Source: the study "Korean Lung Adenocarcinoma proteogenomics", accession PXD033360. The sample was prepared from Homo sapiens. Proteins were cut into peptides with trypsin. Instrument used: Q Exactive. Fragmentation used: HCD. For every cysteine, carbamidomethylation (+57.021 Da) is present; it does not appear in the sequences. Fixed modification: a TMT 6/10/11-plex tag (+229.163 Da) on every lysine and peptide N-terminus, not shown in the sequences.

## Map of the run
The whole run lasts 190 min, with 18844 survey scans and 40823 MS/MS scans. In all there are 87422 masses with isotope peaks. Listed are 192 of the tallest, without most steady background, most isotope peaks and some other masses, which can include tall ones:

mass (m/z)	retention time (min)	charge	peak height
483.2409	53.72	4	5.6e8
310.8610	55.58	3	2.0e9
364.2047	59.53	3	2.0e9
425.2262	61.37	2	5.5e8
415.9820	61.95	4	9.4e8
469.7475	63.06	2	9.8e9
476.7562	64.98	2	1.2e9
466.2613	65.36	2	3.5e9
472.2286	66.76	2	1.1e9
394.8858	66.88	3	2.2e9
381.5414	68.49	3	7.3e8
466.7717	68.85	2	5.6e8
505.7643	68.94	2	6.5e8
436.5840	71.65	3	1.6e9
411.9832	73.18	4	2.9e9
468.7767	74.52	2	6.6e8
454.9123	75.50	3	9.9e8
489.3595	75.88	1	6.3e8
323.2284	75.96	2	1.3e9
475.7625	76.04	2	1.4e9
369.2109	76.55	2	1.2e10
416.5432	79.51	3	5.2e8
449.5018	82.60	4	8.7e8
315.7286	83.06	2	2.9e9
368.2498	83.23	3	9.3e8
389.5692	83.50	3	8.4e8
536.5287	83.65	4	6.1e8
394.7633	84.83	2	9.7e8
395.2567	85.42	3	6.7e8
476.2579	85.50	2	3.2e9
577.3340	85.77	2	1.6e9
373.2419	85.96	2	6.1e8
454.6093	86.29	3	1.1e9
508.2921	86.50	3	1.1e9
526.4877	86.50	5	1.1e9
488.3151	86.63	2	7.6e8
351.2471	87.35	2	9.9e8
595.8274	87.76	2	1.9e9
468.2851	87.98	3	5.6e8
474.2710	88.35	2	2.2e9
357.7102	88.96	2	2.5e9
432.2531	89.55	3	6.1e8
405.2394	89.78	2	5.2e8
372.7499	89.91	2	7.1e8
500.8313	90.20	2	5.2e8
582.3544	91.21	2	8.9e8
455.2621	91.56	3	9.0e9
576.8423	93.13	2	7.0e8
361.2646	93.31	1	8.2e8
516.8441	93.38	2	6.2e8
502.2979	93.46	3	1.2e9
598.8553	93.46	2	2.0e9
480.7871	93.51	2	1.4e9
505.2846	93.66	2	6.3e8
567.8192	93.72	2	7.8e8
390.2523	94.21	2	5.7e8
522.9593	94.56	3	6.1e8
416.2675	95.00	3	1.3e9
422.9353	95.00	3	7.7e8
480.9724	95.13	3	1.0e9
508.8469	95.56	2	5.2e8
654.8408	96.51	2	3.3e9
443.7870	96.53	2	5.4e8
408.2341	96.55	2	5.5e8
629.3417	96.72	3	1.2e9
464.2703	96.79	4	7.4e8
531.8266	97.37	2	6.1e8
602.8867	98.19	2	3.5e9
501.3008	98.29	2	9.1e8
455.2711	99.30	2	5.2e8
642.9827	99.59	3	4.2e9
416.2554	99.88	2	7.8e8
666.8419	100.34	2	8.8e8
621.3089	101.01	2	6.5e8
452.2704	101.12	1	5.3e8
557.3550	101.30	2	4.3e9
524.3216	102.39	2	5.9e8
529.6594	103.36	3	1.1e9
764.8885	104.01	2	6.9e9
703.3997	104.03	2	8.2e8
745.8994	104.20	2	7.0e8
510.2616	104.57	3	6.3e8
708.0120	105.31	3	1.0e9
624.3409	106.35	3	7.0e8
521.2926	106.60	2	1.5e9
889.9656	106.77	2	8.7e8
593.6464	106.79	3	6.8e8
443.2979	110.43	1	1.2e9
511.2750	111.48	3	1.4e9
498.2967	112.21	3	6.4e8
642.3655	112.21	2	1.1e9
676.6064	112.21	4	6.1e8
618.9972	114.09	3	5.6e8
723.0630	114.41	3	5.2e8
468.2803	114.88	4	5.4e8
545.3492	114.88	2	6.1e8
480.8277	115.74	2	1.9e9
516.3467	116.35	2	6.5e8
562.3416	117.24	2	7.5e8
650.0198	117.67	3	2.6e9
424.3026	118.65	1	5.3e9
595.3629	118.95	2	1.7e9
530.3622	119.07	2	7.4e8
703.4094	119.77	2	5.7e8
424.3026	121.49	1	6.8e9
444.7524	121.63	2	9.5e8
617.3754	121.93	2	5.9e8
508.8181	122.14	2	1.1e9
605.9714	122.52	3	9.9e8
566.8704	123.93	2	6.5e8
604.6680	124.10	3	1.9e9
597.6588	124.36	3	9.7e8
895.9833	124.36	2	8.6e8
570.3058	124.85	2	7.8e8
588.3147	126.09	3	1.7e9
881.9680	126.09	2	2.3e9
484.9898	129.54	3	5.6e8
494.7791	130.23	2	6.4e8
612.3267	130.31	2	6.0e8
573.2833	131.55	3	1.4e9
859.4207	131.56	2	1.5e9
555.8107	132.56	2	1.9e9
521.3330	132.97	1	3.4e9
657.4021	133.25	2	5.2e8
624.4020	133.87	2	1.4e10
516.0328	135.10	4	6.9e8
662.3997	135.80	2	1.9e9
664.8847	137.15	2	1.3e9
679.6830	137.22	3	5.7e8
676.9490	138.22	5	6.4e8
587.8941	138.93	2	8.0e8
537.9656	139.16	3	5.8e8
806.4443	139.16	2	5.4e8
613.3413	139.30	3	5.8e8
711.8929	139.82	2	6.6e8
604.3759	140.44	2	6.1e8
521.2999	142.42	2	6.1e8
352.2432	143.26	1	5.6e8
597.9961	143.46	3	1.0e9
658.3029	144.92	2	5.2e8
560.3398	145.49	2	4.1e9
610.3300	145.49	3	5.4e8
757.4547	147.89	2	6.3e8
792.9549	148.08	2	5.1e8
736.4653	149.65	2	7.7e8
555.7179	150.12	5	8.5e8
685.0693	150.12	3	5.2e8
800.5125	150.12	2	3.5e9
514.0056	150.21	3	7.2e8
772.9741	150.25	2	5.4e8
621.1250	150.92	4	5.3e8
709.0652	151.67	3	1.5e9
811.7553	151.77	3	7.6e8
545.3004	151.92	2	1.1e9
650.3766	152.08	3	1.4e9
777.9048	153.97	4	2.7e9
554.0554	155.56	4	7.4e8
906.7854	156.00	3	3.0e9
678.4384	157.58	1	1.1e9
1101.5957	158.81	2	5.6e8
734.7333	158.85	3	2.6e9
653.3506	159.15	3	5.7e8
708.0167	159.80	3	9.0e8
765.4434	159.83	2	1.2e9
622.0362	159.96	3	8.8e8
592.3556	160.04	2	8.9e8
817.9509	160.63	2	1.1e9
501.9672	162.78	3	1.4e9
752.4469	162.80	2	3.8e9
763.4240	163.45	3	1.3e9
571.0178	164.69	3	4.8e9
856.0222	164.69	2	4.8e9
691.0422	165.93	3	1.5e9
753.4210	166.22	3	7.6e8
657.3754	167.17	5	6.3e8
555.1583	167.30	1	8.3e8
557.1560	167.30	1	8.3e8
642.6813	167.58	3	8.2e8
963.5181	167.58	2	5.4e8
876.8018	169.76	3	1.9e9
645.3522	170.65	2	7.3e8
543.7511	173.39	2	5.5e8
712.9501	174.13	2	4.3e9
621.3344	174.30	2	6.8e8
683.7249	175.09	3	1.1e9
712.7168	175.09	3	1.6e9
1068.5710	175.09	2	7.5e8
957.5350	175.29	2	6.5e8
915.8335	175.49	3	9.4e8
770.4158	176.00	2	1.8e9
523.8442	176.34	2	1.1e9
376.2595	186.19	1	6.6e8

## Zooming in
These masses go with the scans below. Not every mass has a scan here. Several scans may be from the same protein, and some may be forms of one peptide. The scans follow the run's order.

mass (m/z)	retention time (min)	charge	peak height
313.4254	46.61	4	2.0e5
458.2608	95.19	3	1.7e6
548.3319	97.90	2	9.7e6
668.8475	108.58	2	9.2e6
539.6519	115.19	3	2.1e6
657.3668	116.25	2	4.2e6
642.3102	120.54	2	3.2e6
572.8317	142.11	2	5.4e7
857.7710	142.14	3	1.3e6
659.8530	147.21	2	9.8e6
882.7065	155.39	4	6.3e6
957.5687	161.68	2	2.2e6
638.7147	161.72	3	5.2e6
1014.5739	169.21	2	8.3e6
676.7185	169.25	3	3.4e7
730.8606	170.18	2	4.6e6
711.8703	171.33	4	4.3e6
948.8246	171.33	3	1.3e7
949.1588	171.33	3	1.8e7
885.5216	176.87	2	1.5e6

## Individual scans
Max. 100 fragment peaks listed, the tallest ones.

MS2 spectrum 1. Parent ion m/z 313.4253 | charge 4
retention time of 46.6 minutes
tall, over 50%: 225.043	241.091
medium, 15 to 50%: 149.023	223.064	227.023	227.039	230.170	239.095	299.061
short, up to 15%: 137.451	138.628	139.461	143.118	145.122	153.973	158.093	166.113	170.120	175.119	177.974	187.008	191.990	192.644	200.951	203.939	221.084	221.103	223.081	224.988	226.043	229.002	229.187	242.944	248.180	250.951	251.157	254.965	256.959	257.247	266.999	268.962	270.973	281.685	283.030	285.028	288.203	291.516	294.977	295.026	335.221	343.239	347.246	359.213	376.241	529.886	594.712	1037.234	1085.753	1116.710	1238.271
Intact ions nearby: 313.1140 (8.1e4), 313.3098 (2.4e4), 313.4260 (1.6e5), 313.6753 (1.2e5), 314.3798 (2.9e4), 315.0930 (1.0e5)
First choice: none found

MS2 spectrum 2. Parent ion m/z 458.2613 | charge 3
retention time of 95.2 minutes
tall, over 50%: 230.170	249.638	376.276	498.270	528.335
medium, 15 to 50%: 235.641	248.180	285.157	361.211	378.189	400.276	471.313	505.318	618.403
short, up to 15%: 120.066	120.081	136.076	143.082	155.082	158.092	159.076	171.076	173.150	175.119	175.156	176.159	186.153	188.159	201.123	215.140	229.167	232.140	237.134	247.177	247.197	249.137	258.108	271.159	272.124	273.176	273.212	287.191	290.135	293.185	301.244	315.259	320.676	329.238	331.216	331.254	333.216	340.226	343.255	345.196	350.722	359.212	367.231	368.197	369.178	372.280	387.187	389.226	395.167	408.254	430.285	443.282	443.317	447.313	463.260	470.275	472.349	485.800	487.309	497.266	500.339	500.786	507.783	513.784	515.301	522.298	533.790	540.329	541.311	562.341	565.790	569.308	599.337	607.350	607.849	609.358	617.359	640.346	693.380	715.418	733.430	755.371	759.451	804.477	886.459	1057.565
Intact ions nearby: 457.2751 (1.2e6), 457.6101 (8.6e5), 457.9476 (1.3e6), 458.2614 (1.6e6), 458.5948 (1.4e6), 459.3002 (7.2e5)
First choice: MHAADLEK (high)
Protein: Protein PMS2CL (PMS2CL, Q68D20) (or a close relative)
Ions assigned: 143.08: internal AA, 230.17: whole tag, 249.64: b2²⁺, 258.11: internal AAD, 285.16: b3²⁺, 320.68: b4²⁺, 333.22: a1, 361.21: b1, 376.28: y1, 378.19: b5²⁺, 395.17: internal HAAD, 470.28: a2, 487.31: y2-H2O, 498.27: b2, 505.32: y2, 541.31: a3, 569.31: b3, 618.40: y3, 640.35: b4, 715.42: y4-H2O, 733.43: y4, 755.37: b5

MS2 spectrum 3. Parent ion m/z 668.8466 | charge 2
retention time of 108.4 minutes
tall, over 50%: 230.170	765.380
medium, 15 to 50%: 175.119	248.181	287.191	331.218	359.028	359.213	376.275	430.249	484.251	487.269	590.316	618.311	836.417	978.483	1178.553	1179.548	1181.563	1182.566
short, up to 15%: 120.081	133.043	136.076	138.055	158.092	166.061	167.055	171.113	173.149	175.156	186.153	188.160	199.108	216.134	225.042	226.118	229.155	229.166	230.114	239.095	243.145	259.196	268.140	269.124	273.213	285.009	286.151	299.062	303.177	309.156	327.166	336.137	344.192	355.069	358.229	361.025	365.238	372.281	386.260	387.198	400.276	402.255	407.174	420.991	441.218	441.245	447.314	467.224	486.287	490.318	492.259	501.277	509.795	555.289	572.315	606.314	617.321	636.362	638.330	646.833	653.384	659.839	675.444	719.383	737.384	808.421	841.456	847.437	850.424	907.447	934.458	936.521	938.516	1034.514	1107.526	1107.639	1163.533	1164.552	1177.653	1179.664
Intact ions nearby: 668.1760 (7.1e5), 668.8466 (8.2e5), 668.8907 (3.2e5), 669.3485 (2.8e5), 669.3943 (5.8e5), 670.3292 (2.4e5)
First choice: EAGMFAPTQR (high)
Protein: Choline-phosphate cytidylyltransferase A (PCYT1A, P49585)
Ions assigned: 120.08: imm(F), 158.09: y1-NH3, 171.11: internal PT-CO, 175.12: y1, 199.11: internal PT, 230.11: internal TQ, 230.17: whole tag, 286.15: y2-NH3, 303.18: y2, 309.16: internal PTQ-H2O, 327.17: internal PTQ, 331.22: a1, 336.14: internal GMF, 359.21: b1, 387.20: y3-NH3, 402.26: a2, 407.17: internal AGMF, 430.25: b2, 484.25: y4-NH3, 487.27: b3, 501.28: y4, 555.29: y5-NH3, 572.32: y5, 590.32: a4, 618.31: b4, 659.84: precursor-H2O²⁺, 719.38: y6, 737.38: a5, 765.38: b5, 808.42: a6, 836.42: b6, 850.42: y7, 907.45: y8, 978.48: y9, 1034.51: b8

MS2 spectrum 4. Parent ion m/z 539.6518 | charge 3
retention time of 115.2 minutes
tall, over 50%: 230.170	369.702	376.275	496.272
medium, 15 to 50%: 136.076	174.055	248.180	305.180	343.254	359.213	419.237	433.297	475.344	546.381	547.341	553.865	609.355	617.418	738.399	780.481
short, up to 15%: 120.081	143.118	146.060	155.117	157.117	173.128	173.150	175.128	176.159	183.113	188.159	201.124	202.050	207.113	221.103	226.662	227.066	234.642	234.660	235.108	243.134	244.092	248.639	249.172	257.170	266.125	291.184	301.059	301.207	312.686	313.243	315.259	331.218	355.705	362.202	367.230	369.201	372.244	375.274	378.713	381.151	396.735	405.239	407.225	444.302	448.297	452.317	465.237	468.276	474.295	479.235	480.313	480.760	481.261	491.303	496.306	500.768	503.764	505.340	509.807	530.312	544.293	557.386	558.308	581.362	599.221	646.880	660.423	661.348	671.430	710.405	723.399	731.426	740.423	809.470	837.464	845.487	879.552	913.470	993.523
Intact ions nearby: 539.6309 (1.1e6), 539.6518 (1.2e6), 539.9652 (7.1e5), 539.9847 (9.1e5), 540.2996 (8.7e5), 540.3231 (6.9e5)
First choice: EHLEVYAAVK (high)
Protein: ATP-binding cassette sub-family A member 6 (ABCA6, Q8N139)
Ions assigned: 136.08: imm(Y), 207.11: internal YA-CO, 230.17: whole tag, 235.11: internal YA, 243.13: internal LE, 248.64: b2²⁺, 305.18: b3²⁺, 331.22: a1, 359.21: b1, 369.70: b4²⁺, 376.28: y1, 419.24: b5²⁺, 468.28: a2, 475.34: y2, 496.27: b2, 500.77: b6²⁺, 546.38: y3, 581.36: a3, 609.36: b3, 617.42: y4, 710.41: a4, 738.40: b4, 780.48: y5, 809.47: a5, 837.46: b5, 879.55: y6

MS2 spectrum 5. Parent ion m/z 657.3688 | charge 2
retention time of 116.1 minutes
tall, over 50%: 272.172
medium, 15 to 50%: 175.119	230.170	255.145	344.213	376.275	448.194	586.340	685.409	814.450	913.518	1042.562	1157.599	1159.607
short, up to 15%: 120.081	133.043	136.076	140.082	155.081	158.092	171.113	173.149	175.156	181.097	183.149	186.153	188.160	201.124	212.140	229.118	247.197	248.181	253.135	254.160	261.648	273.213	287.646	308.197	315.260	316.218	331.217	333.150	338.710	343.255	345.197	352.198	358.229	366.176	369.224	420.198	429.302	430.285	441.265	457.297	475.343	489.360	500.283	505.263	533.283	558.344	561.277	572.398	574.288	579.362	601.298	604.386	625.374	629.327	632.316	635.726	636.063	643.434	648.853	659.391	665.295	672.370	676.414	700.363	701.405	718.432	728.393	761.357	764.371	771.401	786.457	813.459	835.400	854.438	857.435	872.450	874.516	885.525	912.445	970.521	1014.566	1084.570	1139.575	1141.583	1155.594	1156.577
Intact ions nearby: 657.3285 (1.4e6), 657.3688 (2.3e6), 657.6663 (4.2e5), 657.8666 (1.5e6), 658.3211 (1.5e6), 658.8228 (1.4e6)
First choice: NLEVEVEPR (high)
Protein: Cyclin-G-associated kinase (GAK, O14976)
Ions assigned: 158.09: y1-NH3, 175.12: y1, 201.12: internal EV-CO, 229.12: internal EV, 230.17: whole tag, 254.16: y2-H2O, 255.15: y2-NH3, 272.17: y2, 316.22: a1, 344.21: b1, 429.30: a2, 457.30: b2, 500.28: y4, 558.34: a3, 586.34: b3, 629.33: y5, 648.85: precursor-NH3²⁺, 685.41: b4, 728.39: y6, 786.46: a5, 814.45: b5, 857.44: y7, 885.53: a6, 913.52: b6, 970.52: y8, 1014.57: a7, 1042.56: b7

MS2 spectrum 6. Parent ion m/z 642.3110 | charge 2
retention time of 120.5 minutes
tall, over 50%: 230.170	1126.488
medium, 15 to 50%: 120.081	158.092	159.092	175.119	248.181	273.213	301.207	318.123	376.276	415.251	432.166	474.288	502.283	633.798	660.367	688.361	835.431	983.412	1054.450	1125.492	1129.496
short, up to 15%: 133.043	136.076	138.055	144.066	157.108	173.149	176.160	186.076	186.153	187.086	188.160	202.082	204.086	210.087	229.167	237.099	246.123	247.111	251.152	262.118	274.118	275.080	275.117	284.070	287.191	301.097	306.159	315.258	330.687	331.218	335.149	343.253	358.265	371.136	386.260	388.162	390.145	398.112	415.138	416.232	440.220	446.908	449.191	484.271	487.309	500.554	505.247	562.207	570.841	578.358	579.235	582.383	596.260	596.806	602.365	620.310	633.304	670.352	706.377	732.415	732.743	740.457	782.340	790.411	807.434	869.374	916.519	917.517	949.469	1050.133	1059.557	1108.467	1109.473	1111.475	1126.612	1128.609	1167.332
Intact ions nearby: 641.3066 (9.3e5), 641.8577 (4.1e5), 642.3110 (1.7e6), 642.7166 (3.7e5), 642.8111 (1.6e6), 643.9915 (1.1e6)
First choice: ANSWFNCR (high)
Protein: Interstitial collagenase (MMP1, P03956)
Ions assigned: 120.08: imm(F), 133.04: imm(C(cam)), 157.11: y1-H2O, 158.09: y1-NH3, 159.09: imm(W), 175.12: y1, 202.08: internal NS, 230.17: whole tag, 246.12: internal SW-CO, 262.12: internal FN, 273.21: a1, 274.12: internal SW, 275.08: internal NC, 301.21: b1, 318.12: y2-NH3, 335.15: y2, 388.16: internal NSW, 415.25: b2, 432.17: y3-NH3, 449.19: y3, 474.29: a3, 484.27: b3-H2O, 502.28: b3, 579.24: y4-NH3, 596.26: y4, 633.30: precursor-H2O²⁺, 633.80: precursor-NH3²⁺, 660.37: a4, 670.35: b4-H2O, 688.36: b4, 782.34: y5, 807.43: a5, 835.43: b5, 869.37: y6, 949.47: b6, 983.41: y7

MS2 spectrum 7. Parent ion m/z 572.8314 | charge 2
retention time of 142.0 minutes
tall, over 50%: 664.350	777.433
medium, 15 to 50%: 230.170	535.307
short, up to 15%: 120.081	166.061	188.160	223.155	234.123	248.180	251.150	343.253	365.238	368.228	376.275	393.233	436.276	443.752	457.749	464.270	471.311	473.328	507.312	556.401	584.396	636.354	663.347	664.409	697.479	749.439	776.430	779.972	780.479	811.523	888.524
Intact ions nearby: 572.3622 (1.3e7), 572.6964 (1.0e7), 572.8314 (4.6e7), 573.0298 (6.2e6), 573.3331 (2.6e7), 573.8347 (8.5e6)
First choice: YAAELHLV (high)
Protein: Carbonic anhydrase 2 (CA2, P00918) (or a close relative)
Ions assigned: 223.16: internal LH-CO, 230.17: whole tag, 251.15: internal LH, 365.24: a1, 368.23: y3, 393.23: b1, 436.28: a2, 457.75: b6²⁺, 464.27: b2, 507.31: a3, 535.31: b3, 636.35: a4, 664.35: b4, 749.44: a5, 777.43: b5

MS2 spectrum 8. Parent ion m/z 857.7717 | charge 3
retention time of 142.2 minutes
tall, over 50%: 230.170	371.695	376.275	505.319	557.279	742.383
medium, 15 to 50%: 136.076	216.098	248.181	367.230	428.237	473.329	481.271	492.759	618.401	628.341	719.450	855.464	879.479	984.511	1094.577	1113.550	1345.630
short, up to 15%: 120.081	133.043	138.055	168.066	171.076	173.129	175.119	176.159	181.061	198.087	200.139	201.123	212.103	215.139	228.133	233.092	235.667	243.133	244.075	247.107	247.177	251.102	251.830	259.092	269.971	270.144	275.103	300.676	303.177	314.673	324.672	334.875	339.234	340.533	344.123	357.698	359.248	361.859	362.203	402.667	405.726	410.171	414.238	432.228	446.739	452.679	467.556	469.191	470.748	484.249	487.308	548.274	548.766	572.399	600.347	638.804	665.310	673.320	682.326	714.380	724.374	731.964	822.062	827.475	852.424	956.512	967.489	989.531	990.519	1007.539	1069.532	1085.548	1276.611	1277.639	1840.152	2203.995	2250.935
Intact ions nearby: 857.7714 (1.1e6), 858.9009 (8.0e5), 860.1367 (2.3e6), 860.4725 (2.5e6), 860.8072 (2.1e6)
First choice: HNFNLEEYSLSQCTLEK selected as M+1 (high)
Protein: ATP-binding cassette sub-family A member 6 (ABCA6, Q8N139)
Ions assigned: 120.08: imm(F), 133.04: imm(C(cam)), 136.08: imm(Y), 173.13: internal SL-CO, 198.09: internal SQ-H2O, 200.14: internal NL-CO, 201.12: internal SL, 215.14: internal TL, 216.10: internal SQ, 228.13: internal NL, 230.17: whole tag, 233.09: internal YS-H2O, 243.13: internal LE, 251.10: internal YS, 259.09: internal EE, 314.67: b3²⁺, 339.23: a1, 359.25: y1-NH3, 367.23: b1, 371.70: b4²⁺, 376.28: y1, 428.24: b5²⁺, 481.27: b2, 484.25: b6-NH3²⁺, 487.31: y2-H2O, 492.76: b6²⁺, 505.32: y2, 548.27: b7-H2O²⁺, 548.77: b7-NH3²⁺, 557.28: b7²⁺, 600.35: a3, 618.40: y3, 628.34: b3, 673.32: b9-H2O²⁺, 682.33: b9²⁺, 719.45: y4, 724.37: b4-H2O, 742.38: b4, 827.48: a5, 855.46: b5, 879.48: y5, 956.51: a6, 967.49: b6-NH3, 984.51: b6, 989.53: y6-H2O, 990.52: y6-NH3, 1007.54: y6, 1094.58: y7, 1113.55: b7, 1276.61: b8, 1345.63: b9-H2O

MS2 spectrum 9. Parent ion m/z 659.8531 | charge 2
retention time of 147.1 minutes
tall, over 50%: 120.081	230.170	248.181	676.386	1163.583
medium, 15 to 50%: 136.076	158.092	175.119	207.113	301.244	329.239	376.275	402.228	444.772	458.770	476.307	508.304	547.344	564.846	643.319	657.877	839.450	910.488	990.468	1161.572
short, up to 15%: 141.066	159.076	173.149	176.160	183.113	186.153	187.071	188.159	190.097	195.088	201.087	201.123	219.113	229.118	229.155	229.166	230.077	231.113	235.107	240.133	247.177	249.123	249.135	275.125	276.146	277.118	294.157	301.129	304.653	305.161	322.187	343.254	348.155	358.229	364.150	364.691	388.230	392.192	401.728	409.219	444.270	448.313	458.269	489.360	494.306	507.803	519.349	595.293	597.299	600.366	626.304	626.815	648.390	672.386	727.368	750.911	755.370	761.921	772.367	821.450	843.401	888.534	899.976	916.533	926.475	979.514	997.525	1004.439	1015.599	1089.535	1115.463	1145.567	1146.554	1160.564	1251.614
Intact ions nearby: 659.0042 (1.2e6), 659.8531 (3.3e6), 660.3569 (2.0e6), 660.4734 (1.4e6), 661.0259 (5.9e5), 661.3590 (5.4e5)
First choice: VFAEYASFR (high)
Protein: Angiopoietin-related protein 2 (ANGPTL2, Q9UKU9)
Ions assigned: 120.08: imm(F), 136.08: imm(Y), 158.09: y1-NH3, 175.12: y1, 230.17: whole tag, 301.24: a1, 305.16: y2-NH3, 322.19: y2, 329.24: b1, 348.16: internal FAE, 364.15: internal AEY, 392.19: y3-NH3, 409.22: y3, 448.31: a2, 476.31: b2, 519.35: a3, 547.34: b3, 643.32: y5, 648.39: a4, 676.39: b4, 772.37: y6, 839.45: b5, 843.40: y7, 910.49: b6, 979.51: b7-H2O, 990.47: y8, 997.53: b7

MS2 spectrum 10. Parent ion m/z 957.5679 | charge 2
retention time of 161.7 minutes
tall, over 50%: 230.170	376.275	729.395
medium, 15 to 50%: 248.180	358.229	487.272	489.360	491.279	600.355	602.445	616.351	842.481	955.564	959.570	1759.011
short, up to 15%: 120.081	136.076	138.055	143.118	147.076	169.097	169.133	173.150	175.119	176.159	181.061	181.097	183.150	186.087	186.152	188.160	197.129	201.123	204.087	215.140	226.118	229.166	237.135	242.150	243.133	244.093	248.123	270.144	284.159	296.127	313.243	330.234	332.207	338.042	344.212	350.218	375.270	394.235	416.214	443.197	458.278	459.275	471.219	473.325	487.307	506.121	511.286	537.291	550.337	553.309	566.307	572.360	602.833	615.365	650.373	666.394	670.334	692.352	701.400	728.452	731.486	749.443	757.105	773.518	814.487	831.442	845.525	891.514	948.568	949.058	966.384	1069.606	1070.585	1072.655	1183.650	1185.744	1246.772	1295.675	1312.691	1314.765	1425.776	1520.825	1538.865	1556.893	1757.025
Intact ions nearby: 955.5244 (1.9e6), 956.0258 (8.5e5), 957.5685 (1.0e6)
First choice: QELELLNNELLK (high)
Protein: Angiopoietin-related protein 2 (ANGPTL2, Q9UKU9)
Ions assigned: 215.14: internal EL-CO, 230.17: whole tag, 243.13: internal EL, 244.09: internal NE, 330.23: a1, 358.23: b1, 376.28: y1, 459.28: a2, 471.22: internal LNNE, 487.27: b2, 489.36: y2, 572.36: a3, 600.36: b3, 602.45: y3, 701.40: a4, 729.40: b4, 731.49: y4, 814.49: a5, 842.48: b5, 845.53: y5, 948.57: precursor-H2O²⁺, 949.06: precursor-NH3²⁺, 955.56: b6, 959.57: y6, 1069.61: b7, 1072.66: y7, 1183.65: b8, 1185.74: y8, 1295.68: b9-NH3, 1312.69: b9, 1425.78: b10, 1538.87: b11

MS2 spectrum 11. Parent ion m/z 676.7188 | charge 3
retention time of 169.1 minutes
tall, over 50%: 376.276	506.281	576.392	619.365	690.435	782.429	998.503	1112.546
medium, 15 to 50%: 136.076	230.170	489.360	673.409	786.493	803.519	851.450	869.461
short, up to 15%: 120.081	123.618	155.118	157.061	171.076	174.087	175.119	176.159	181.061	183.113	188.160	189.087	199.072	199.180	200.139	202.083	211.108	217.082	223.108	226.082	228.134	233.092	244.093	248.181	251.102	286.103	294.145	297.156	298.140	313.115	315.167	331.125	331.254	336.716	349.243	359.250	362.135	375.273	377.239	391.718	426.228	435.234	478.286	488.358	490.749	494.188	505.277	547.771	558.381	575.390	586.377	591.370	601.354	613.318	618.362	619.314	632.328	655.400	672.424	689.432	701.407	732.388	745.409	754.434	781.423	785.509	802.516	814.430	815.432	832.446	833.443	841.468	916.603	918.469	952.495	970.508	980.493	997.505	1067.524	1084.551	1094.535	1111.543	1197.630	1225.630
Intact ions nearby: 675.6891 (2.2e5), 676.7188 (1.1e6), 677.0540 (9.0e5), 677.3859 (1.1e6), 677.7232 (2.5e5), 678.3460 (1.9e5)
First choice: FEIYSENILNSLK (high)
Protein: Collagen alpha-6(VI) chain (COL6A6, A6NMZ7)
Ions assigned: 120.08: imm(F), 136.08: imm(Y), 174.09: internal NS-CO, 189.09: internal SE-CO, 199.07: internal SE-H2O, 200.14: internal NI-CO, 202.08: internal NS, 217.08: internal SE, 223.11: internal YS-CO, 226.08: internal EN-H2O, 228.13: internal NI, 230.17: whole tag, 233.09: internal YS-H2O, 244.09: internal EN, 251.10: internal YS, 297.16: internal LNS-H2O, 313.12: internal SEN-H2O, 315.17: internal LNS, 331.13: internal SEN, 336.72: y4-H2O²⁺, 349.24: a1, 359.25: y1-NH3, 376.28: y1, 377.24: b1, 478.29: a2, 489.36: y2, 494.19: internal YSEN, 506.28: b2, 558.38: y3-H2O, 576.39: y3, 591.37: a3, 601.35: b3-H2O, 619.37: b3, 672.42: y4-H2O, 673.41: y4-NH3, 690.44: y4, 754.43: a4, 782.43: b4, 785.51: y5-H2O, 786.49: y5-NH3, 803.52: y5, 841.47: a5, 851.45: b5-H2O, 869.46: b5, 916.60: y6, 970.51: a6, 980.49: b6-H2O, 998.50: b6, 1084.55: a7, 1094.54: b7-H2O, 1112.55: b7, 1197.63: a8, 1225.63: b8

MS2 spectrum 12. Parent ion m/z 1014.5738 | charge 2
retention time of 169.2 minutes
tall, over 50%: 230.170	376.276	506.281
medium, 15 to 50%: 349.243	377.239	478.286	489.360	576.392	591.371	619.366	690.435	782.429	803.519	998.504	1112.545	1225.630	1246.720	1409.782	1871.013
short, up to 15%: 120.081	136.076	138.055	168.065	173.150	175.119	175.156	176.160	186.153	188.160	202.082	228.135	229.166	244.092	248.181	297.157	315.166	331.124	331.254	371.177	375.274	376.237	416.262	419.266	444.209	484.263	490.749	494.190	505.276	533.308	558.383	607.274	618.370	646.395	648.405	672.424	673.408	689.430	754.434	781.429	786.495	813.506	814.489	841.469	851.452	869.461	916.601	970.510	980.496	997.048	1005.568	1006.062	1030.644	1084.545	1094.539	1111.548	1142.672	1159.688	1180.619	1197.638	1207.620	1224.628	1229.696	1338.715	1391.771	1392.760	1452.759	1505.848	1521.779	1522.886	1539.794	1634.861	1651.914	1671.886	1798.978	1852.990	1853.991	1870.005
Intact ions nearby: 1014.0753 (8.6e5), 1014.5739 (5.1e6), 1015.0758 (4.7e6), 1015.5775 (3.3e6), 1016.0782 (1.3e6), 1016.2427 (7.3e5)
The same neutral mass as scan 11, in a different charge state and at about the same time. Recurring here: that scan's b7, b8, y1, y2, y3, y4, y5 and y6.
First choice: FEIYSENILNSLK (high)
Protein: Collagen alpha-6(VI) chain (COL6A6, A6NMZ7)
Ions assigned: 120.08: imm(F), 136.08: imm(Y), 202.08: internal NS, 228.14: internal NI, 230.17: whole tag, 244.09: internal EN, 297.16: internal LNS-H2O, 315.17: internal LNS, 331.12: internal SEN, 349.24: a1, 376.28: y1, 377.24: b1, 444.21: internal SENI, 478.29: a2, 489.36: y2, 494.19: internal YSEN, 506.28: b2, 558.38: y3-H2O, 576.39: y3, 591.37: a3, 619.37: b3, 672.42: y4-H2O, 673.41: y4-NH3, 690.44: y4, 754.43: a4, 782.43: b4, 786.50: y5-NH3, 803.52: y5, 841.47: a5, 851.45: b5-H2O, 869.46: b5, 916.60: y6, 970.51: a6, 980.50: b6-H2O, 998.50: b6, 1005.57: precursor-H2O²⁺, 1006.06: precursor-NH3²⁺, 1030.64: y7, 1084.55: a7, 1094.54: b7-H2O, 1112.55: b7, 1142.67: y8-NH3, 1159.69: y8, 1197.64: a8, 1207.62: b8-H2O, 1225.63: b8, 1229.70: y9-NH3, 1246.72: y9, 1338.72: b9, 1391.77: y10-H2O, 1392.76: y10-NH3, 1409.78: y10, 1452.76: b10, 1505.85: y11-NH3, 1521.78: b11-H2O, 1539.79: b11, 1634.86: b12-H2O, 1651.91: y12

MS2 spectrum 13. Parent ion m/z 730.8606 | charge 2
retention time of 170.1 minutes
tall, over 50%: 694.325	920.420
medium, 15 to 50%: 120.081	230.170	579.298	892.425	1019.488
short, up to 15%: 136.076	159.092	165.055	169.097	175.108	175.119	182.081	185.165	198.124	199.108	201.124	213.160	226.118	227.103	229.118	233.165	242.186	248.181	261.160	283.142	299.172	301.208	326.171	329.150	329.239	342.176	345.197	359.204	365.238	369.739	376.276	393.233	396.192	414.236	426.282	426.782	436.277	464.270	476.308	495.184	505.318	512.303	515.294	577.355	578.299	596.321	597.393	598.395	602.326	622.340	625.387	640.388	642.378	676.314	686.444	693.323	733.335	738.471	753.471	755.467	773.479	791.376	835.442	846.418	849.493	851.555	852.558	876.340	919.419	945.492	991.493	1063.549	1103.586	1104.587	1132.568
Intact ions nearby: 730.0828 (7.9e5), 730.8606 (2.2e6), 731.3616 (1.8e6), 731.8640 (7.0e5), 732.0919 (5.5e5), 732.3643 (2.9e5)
First choice: YADDPEVLFY (high)
Protein: Collagen alpha-6(VI) chain (COL6A6, A6NMZ7)
Ions assigned: 120.08: imm(F), 136.08: imm(Y), 182.08: y1, 185.17: internal VL-CO, 199.11: internal PE-CO, 201.12: internal EV-CO, 213.16: internal VL, 227.10: internal PE, 229.12: internal EV, 230.17: whole tag, 233.17: internal LF-CO, 261.16: internal LF, 326.17: internal PEV, 329.15: y2, 365.24: a1, 393.23: b1, 436.28: a2, 464.27: b2, 579.30: b3, 676.31: b4-H2O, 694.33: b4, 791.38: b5, 892.43: a6, 920.42: b6, 991.49: a7, 1019.49: b7, 1132.57: b8

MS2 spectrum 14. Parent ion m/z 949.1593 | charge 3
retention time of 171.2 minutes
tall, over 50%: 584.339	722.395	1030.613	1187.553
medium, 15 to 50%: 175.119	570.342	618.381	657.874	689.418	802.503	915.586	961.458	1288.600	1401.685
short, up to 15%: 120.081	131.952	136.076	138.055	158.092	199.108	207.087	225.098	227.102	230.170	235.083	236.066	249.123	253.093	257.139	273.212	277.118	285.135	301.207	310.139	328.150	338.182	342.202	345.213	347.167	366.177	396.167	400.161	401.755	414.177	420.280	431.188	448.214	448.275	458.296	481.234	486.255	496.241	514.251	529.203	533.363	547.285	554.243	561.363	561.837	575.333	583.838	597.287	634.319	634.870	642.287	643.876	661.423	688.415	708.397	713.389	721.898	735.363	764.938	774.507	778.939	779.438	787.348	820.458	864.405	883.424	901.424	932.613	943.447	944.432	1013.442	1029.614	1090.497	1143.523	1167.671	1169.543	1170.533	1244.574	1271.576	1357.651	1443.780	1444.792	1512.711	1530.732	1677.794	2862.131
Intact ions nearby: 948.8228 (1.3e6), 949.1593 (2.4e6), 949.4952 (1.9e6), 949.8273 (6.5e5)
First choice: AFLGALLDHFEITPEPETSVTGDR selected as M+1 (high)
Protein: Collagen alpha-6(VI) chain (COL6A6, A6NMZ7)
Ions assigned: 120.08: imm(F), 158.09: y1-NH3, 175.12: y1, 199.11: internal TP, 225.10: internal DH-CO, 227.10: internal PE, 230.17: whole tag, 249.12: internal FE-CO, 253.09: internal DH, 257.14: internal HF-CO, 273.21: a1, 277.12: internal FE, 285.14: internal HF, 301.21: b1, 310.14: internal TPE-H2O, 328.15: internal TPE, 342.20: internal LLD, 347.17: y3, 366.18: internal LDH, 396.17: internal HFE-H2O, 400.16: internal DHF, 414.18: internal HFE, 420.28: a2, 431.19: y4-NH3, 448.21: y4, 448.28: b2, 481.23: y9²⁺, 514.25: internal PETSV, 529.20: internal DHFE, 533.36: a3, 547.29: y5, 554.24: internal PEPET, 561.36: b3, 575.33: b9-H2O²⁺, 584.34: b9²⁺, 618.38: b4, 634.32: y6, 657.87: b10²⁺, 661.42: a5, 689.42: b5, 713.39: b11-H2O²⁺, 722.40: b11²⁺, 735.36: y7, 774.51: a6, 778.94: b12²⁺, 779.44: b12²⁺ 13C, 802.50: b6, 820.46: b13-H2O²⁺, 864.41: y8, 915.59: b7, 943.45: y9-H2O, 944.43: y9-NH3, 961.46: y9, 1030.61: b8, 1090.50: y10, 1167.67: b9, 1169.54: y11-H2O, 1170.53: y11-NH3, 1187.55: y11, 1271.58: y12-NH3, 1288.60: y12, 1401.69: y13, 1443.78: b11, 1444.79: b11 13C, 1512.71: y14-H2O, 1530.73: y14, 1677.79: y15

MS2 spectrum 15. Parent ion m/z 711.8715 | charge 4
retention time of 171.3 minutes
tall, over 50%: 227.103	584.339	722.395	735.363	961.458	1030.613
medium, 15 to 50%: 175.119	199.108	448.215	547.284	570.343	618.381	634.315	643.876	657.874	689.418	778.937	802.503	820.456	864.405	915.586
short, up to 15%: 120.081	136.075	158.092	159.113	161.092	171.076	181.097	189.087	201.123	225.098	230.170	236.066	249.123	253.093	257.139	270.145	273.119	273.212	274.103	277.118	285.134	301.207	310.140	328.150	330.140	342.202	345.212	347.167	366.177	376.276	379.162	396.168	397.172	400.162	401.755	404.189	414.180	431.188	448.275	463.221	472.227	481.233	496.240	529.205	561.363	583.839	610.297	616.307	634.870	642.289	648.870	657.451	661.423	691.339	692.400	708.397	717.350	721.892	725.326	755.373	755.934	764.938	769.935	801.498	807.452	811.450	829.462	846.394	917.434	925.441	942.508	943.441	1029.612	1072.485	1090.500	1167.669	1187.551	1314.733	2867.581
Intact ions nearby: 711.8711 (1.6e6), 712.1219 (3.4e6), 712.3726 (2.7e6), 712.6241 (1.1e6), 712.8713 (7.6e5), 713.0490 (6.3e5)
First choice: AFLGALLDHFEITPEPETSVTGDR (high)
Protein: Collagen alpha-6(VI) chain (COL6A6, A6NMZ7)
Ions assigned: 120.08: imm(F), 158.09: y1-NH3, 161.09: internal TS-CO, 171.08: internal TS-H2O, 175.12: y1, 181.10: internal TP-H2O, 189.09: internal TS, 199.11: internal TP, 201.12: internal VT, 225.10: internal DH-CO, 227.10: internal PE, 230.17: whole tag, 249.12: internal FE-CO, 253.09: internal DH, 257.14: internal HF-CO, 273.12: y2-NH3, 273.21: a1, 274.10: internal TGD, 277.12: internal FE, 285.13: internal HF, 301.21: b1, 310.14: internal TPE-H2O, 328.15: internal TPE, 330.14: y3-NH3, 342.20: internal LLD, 347.17: y3, 366.18: internal LDH, 396.17: internal HFE-H2O, 400.16: internal DHF, 414.18: internal HFE, 431.19: y4-NH3, 448.22: y4, 448.28: b2, 472.23: y9-H2O²⁺, 481.23: y9²⁺, 529.21: internal DHFE, 547.28: y5, 561.36: b3, 584.34: b9²⁺, 616.31: y6-H2O, 618.38: b4, 634.32: y6, 648.87: b10-H2O²⁺, 657.87: b10²⁺, 661.42: a5, 689.42: b5, 717.35: y7-H2O, 722.40: b11²⁺, 735.36: y7, 769.94: b12-H2O²⁺, 778.94: b12²⁺, 802.50: b6, 820.46: b13-H2O²⁺, 829.46: b13²⁺, 846.39: y8-H2O, 864.41: y8, 915.59: b7, 942.51: b15²⁺, 943.44: y9-H2O, 961.46: y9, 1030.61: b8, 1072.49: y10-H2O, 1090.50: y10, 1167.67: b9, 1187.55: y11, 1314.73: b10

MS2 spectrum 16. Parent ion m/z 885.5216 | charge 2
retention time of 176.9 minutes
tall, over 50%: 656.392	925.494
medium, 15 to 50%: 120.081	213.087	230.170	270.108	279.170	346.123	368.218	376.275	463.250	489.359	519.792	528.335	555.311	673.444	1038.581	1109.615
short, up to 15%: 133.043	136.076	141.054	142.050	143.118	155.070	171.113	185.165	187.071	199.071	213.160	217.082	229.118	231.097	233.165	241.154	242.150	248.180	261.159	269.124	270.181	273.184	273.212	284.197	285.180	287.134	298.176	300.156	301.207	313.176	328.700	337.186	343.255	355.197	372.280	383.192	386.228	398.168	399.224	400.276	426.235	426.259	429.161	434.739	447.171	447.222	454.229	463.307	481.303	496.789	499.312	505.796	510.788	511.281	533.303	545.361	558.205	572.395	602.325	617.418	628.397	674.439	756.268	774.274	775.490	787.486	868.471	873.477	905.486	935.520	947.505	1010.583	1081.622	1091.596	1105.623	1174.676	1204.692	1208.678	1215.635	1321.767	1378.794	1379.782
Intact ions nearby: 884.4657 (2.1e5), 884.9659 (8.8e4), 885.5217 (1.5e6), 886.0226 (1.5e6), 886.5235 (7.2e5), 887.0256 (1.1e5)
First choice: AVQQPDGLAVLGIFL (high)
Protein: Carbonic anhydrase 2 (CA2, P00918)
Ions assigned: 120.08: imm(F), 230.17: whole tag, 242.15: internal GLA, 261.16: y2-H2O, 270.11: internal PDG, 270.18: internal VLG, 273.21: a1, 279.17: y2, 284.20: internal LAV, 301.21: b1, 372.28: a2, 383.19: internal PDGL, 398.17: internal QPDG, 400.28: b2, 454.23: internal PDGLA, 528.34: b3, 628.40: a4, 656.39: b4, 868.47: b6, 925.49: b7, 1010.58: a8, 1038.58: b8, 1081.62: a9, 1091.60: b9-H2O, 1109.62: b9, 1208.68: b10, 1321.77: b11, 1378.79: b12

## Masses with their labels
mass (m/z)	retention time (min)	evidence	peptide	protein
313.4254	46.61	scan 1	unassigned	-
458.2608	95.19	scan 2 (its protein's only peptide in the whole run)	MHAADLEK	PMS2CL (or a close relative) (rests on one peptide)
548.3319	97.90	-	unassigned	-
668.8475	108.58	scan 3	EAGMFAPTQR	PCYT1A
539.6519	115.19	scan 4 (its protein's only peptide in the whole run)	EHLEVYAAVK	ABCA6 (rests on one peptide)
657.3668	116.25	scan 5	NLEVEVEPR	GAK
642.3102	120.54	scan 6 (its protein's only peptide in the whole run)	ANSWFNCR	MMP1 (rests on one peptide)
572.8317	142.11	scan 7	YAAELHLV	CA2 (or a close relative)
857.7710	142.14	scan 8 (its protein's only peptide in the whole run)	HNFNLEEYSLSQCTLEK selected as M+1	ABCA6 (rests on one peptide)
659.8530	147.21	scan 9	VFAEYASFR	ANGPTL2
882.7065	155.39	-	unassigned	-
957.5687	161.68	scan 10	QELELLNNELLK	ANGPTL2
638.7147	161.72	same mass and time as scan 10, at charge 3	QELELLNNELLK	ANGPTL2
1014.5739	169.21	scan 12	FEIYSENILNSLK	COL6A6
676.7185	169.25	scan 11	FEIYSENILNSLK	COL6A6
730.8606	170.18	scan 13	YADDPEVLFY	COL6A6
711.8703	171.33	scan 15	AFLGALLDHFEITPEPETSVTGDR	COL6A6
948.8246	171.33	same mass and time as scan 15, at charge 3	AFLGALLDHFEITPEPETSVTGDR	COL6A6
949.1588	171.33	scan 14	AFLGALLDHFEITPEPETSVTGDR selected as M+1	COL6A6
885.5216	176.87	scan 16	AVQQPDGLAVLGIFL	CA2

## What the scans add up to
- Scans 4 and 8: 2 peptides of ATP-binding cassette sub-family A member 6 (ABCA6, Q8N139). These scans cover residues 1373-1382 and 1568-1584 of its 1617 residues.
- Scans 7 and 16: 2 peptides of Carbonic anhydrase 2 (CA2, P00918). These scans cover residues 114-121 and 133-147 of its 260 residues. 1 of the peptides could also come from a close relative.
- Scans 9 and 10: 2 peptides of Angiopoietin-related protein 2 (ANGPTL2, Q9UKU9). These scans cover residues 87-98 and 377-385 of its 493 residues.
- Scans 11, 12, 13, 14 and 15: 3 peptides of Collagen alpha-6(VI) chain (COL6A6, A6NMZ7). These scans cover residues 853-862, 1254-1266 and 1986-2009 of its 2263 residues.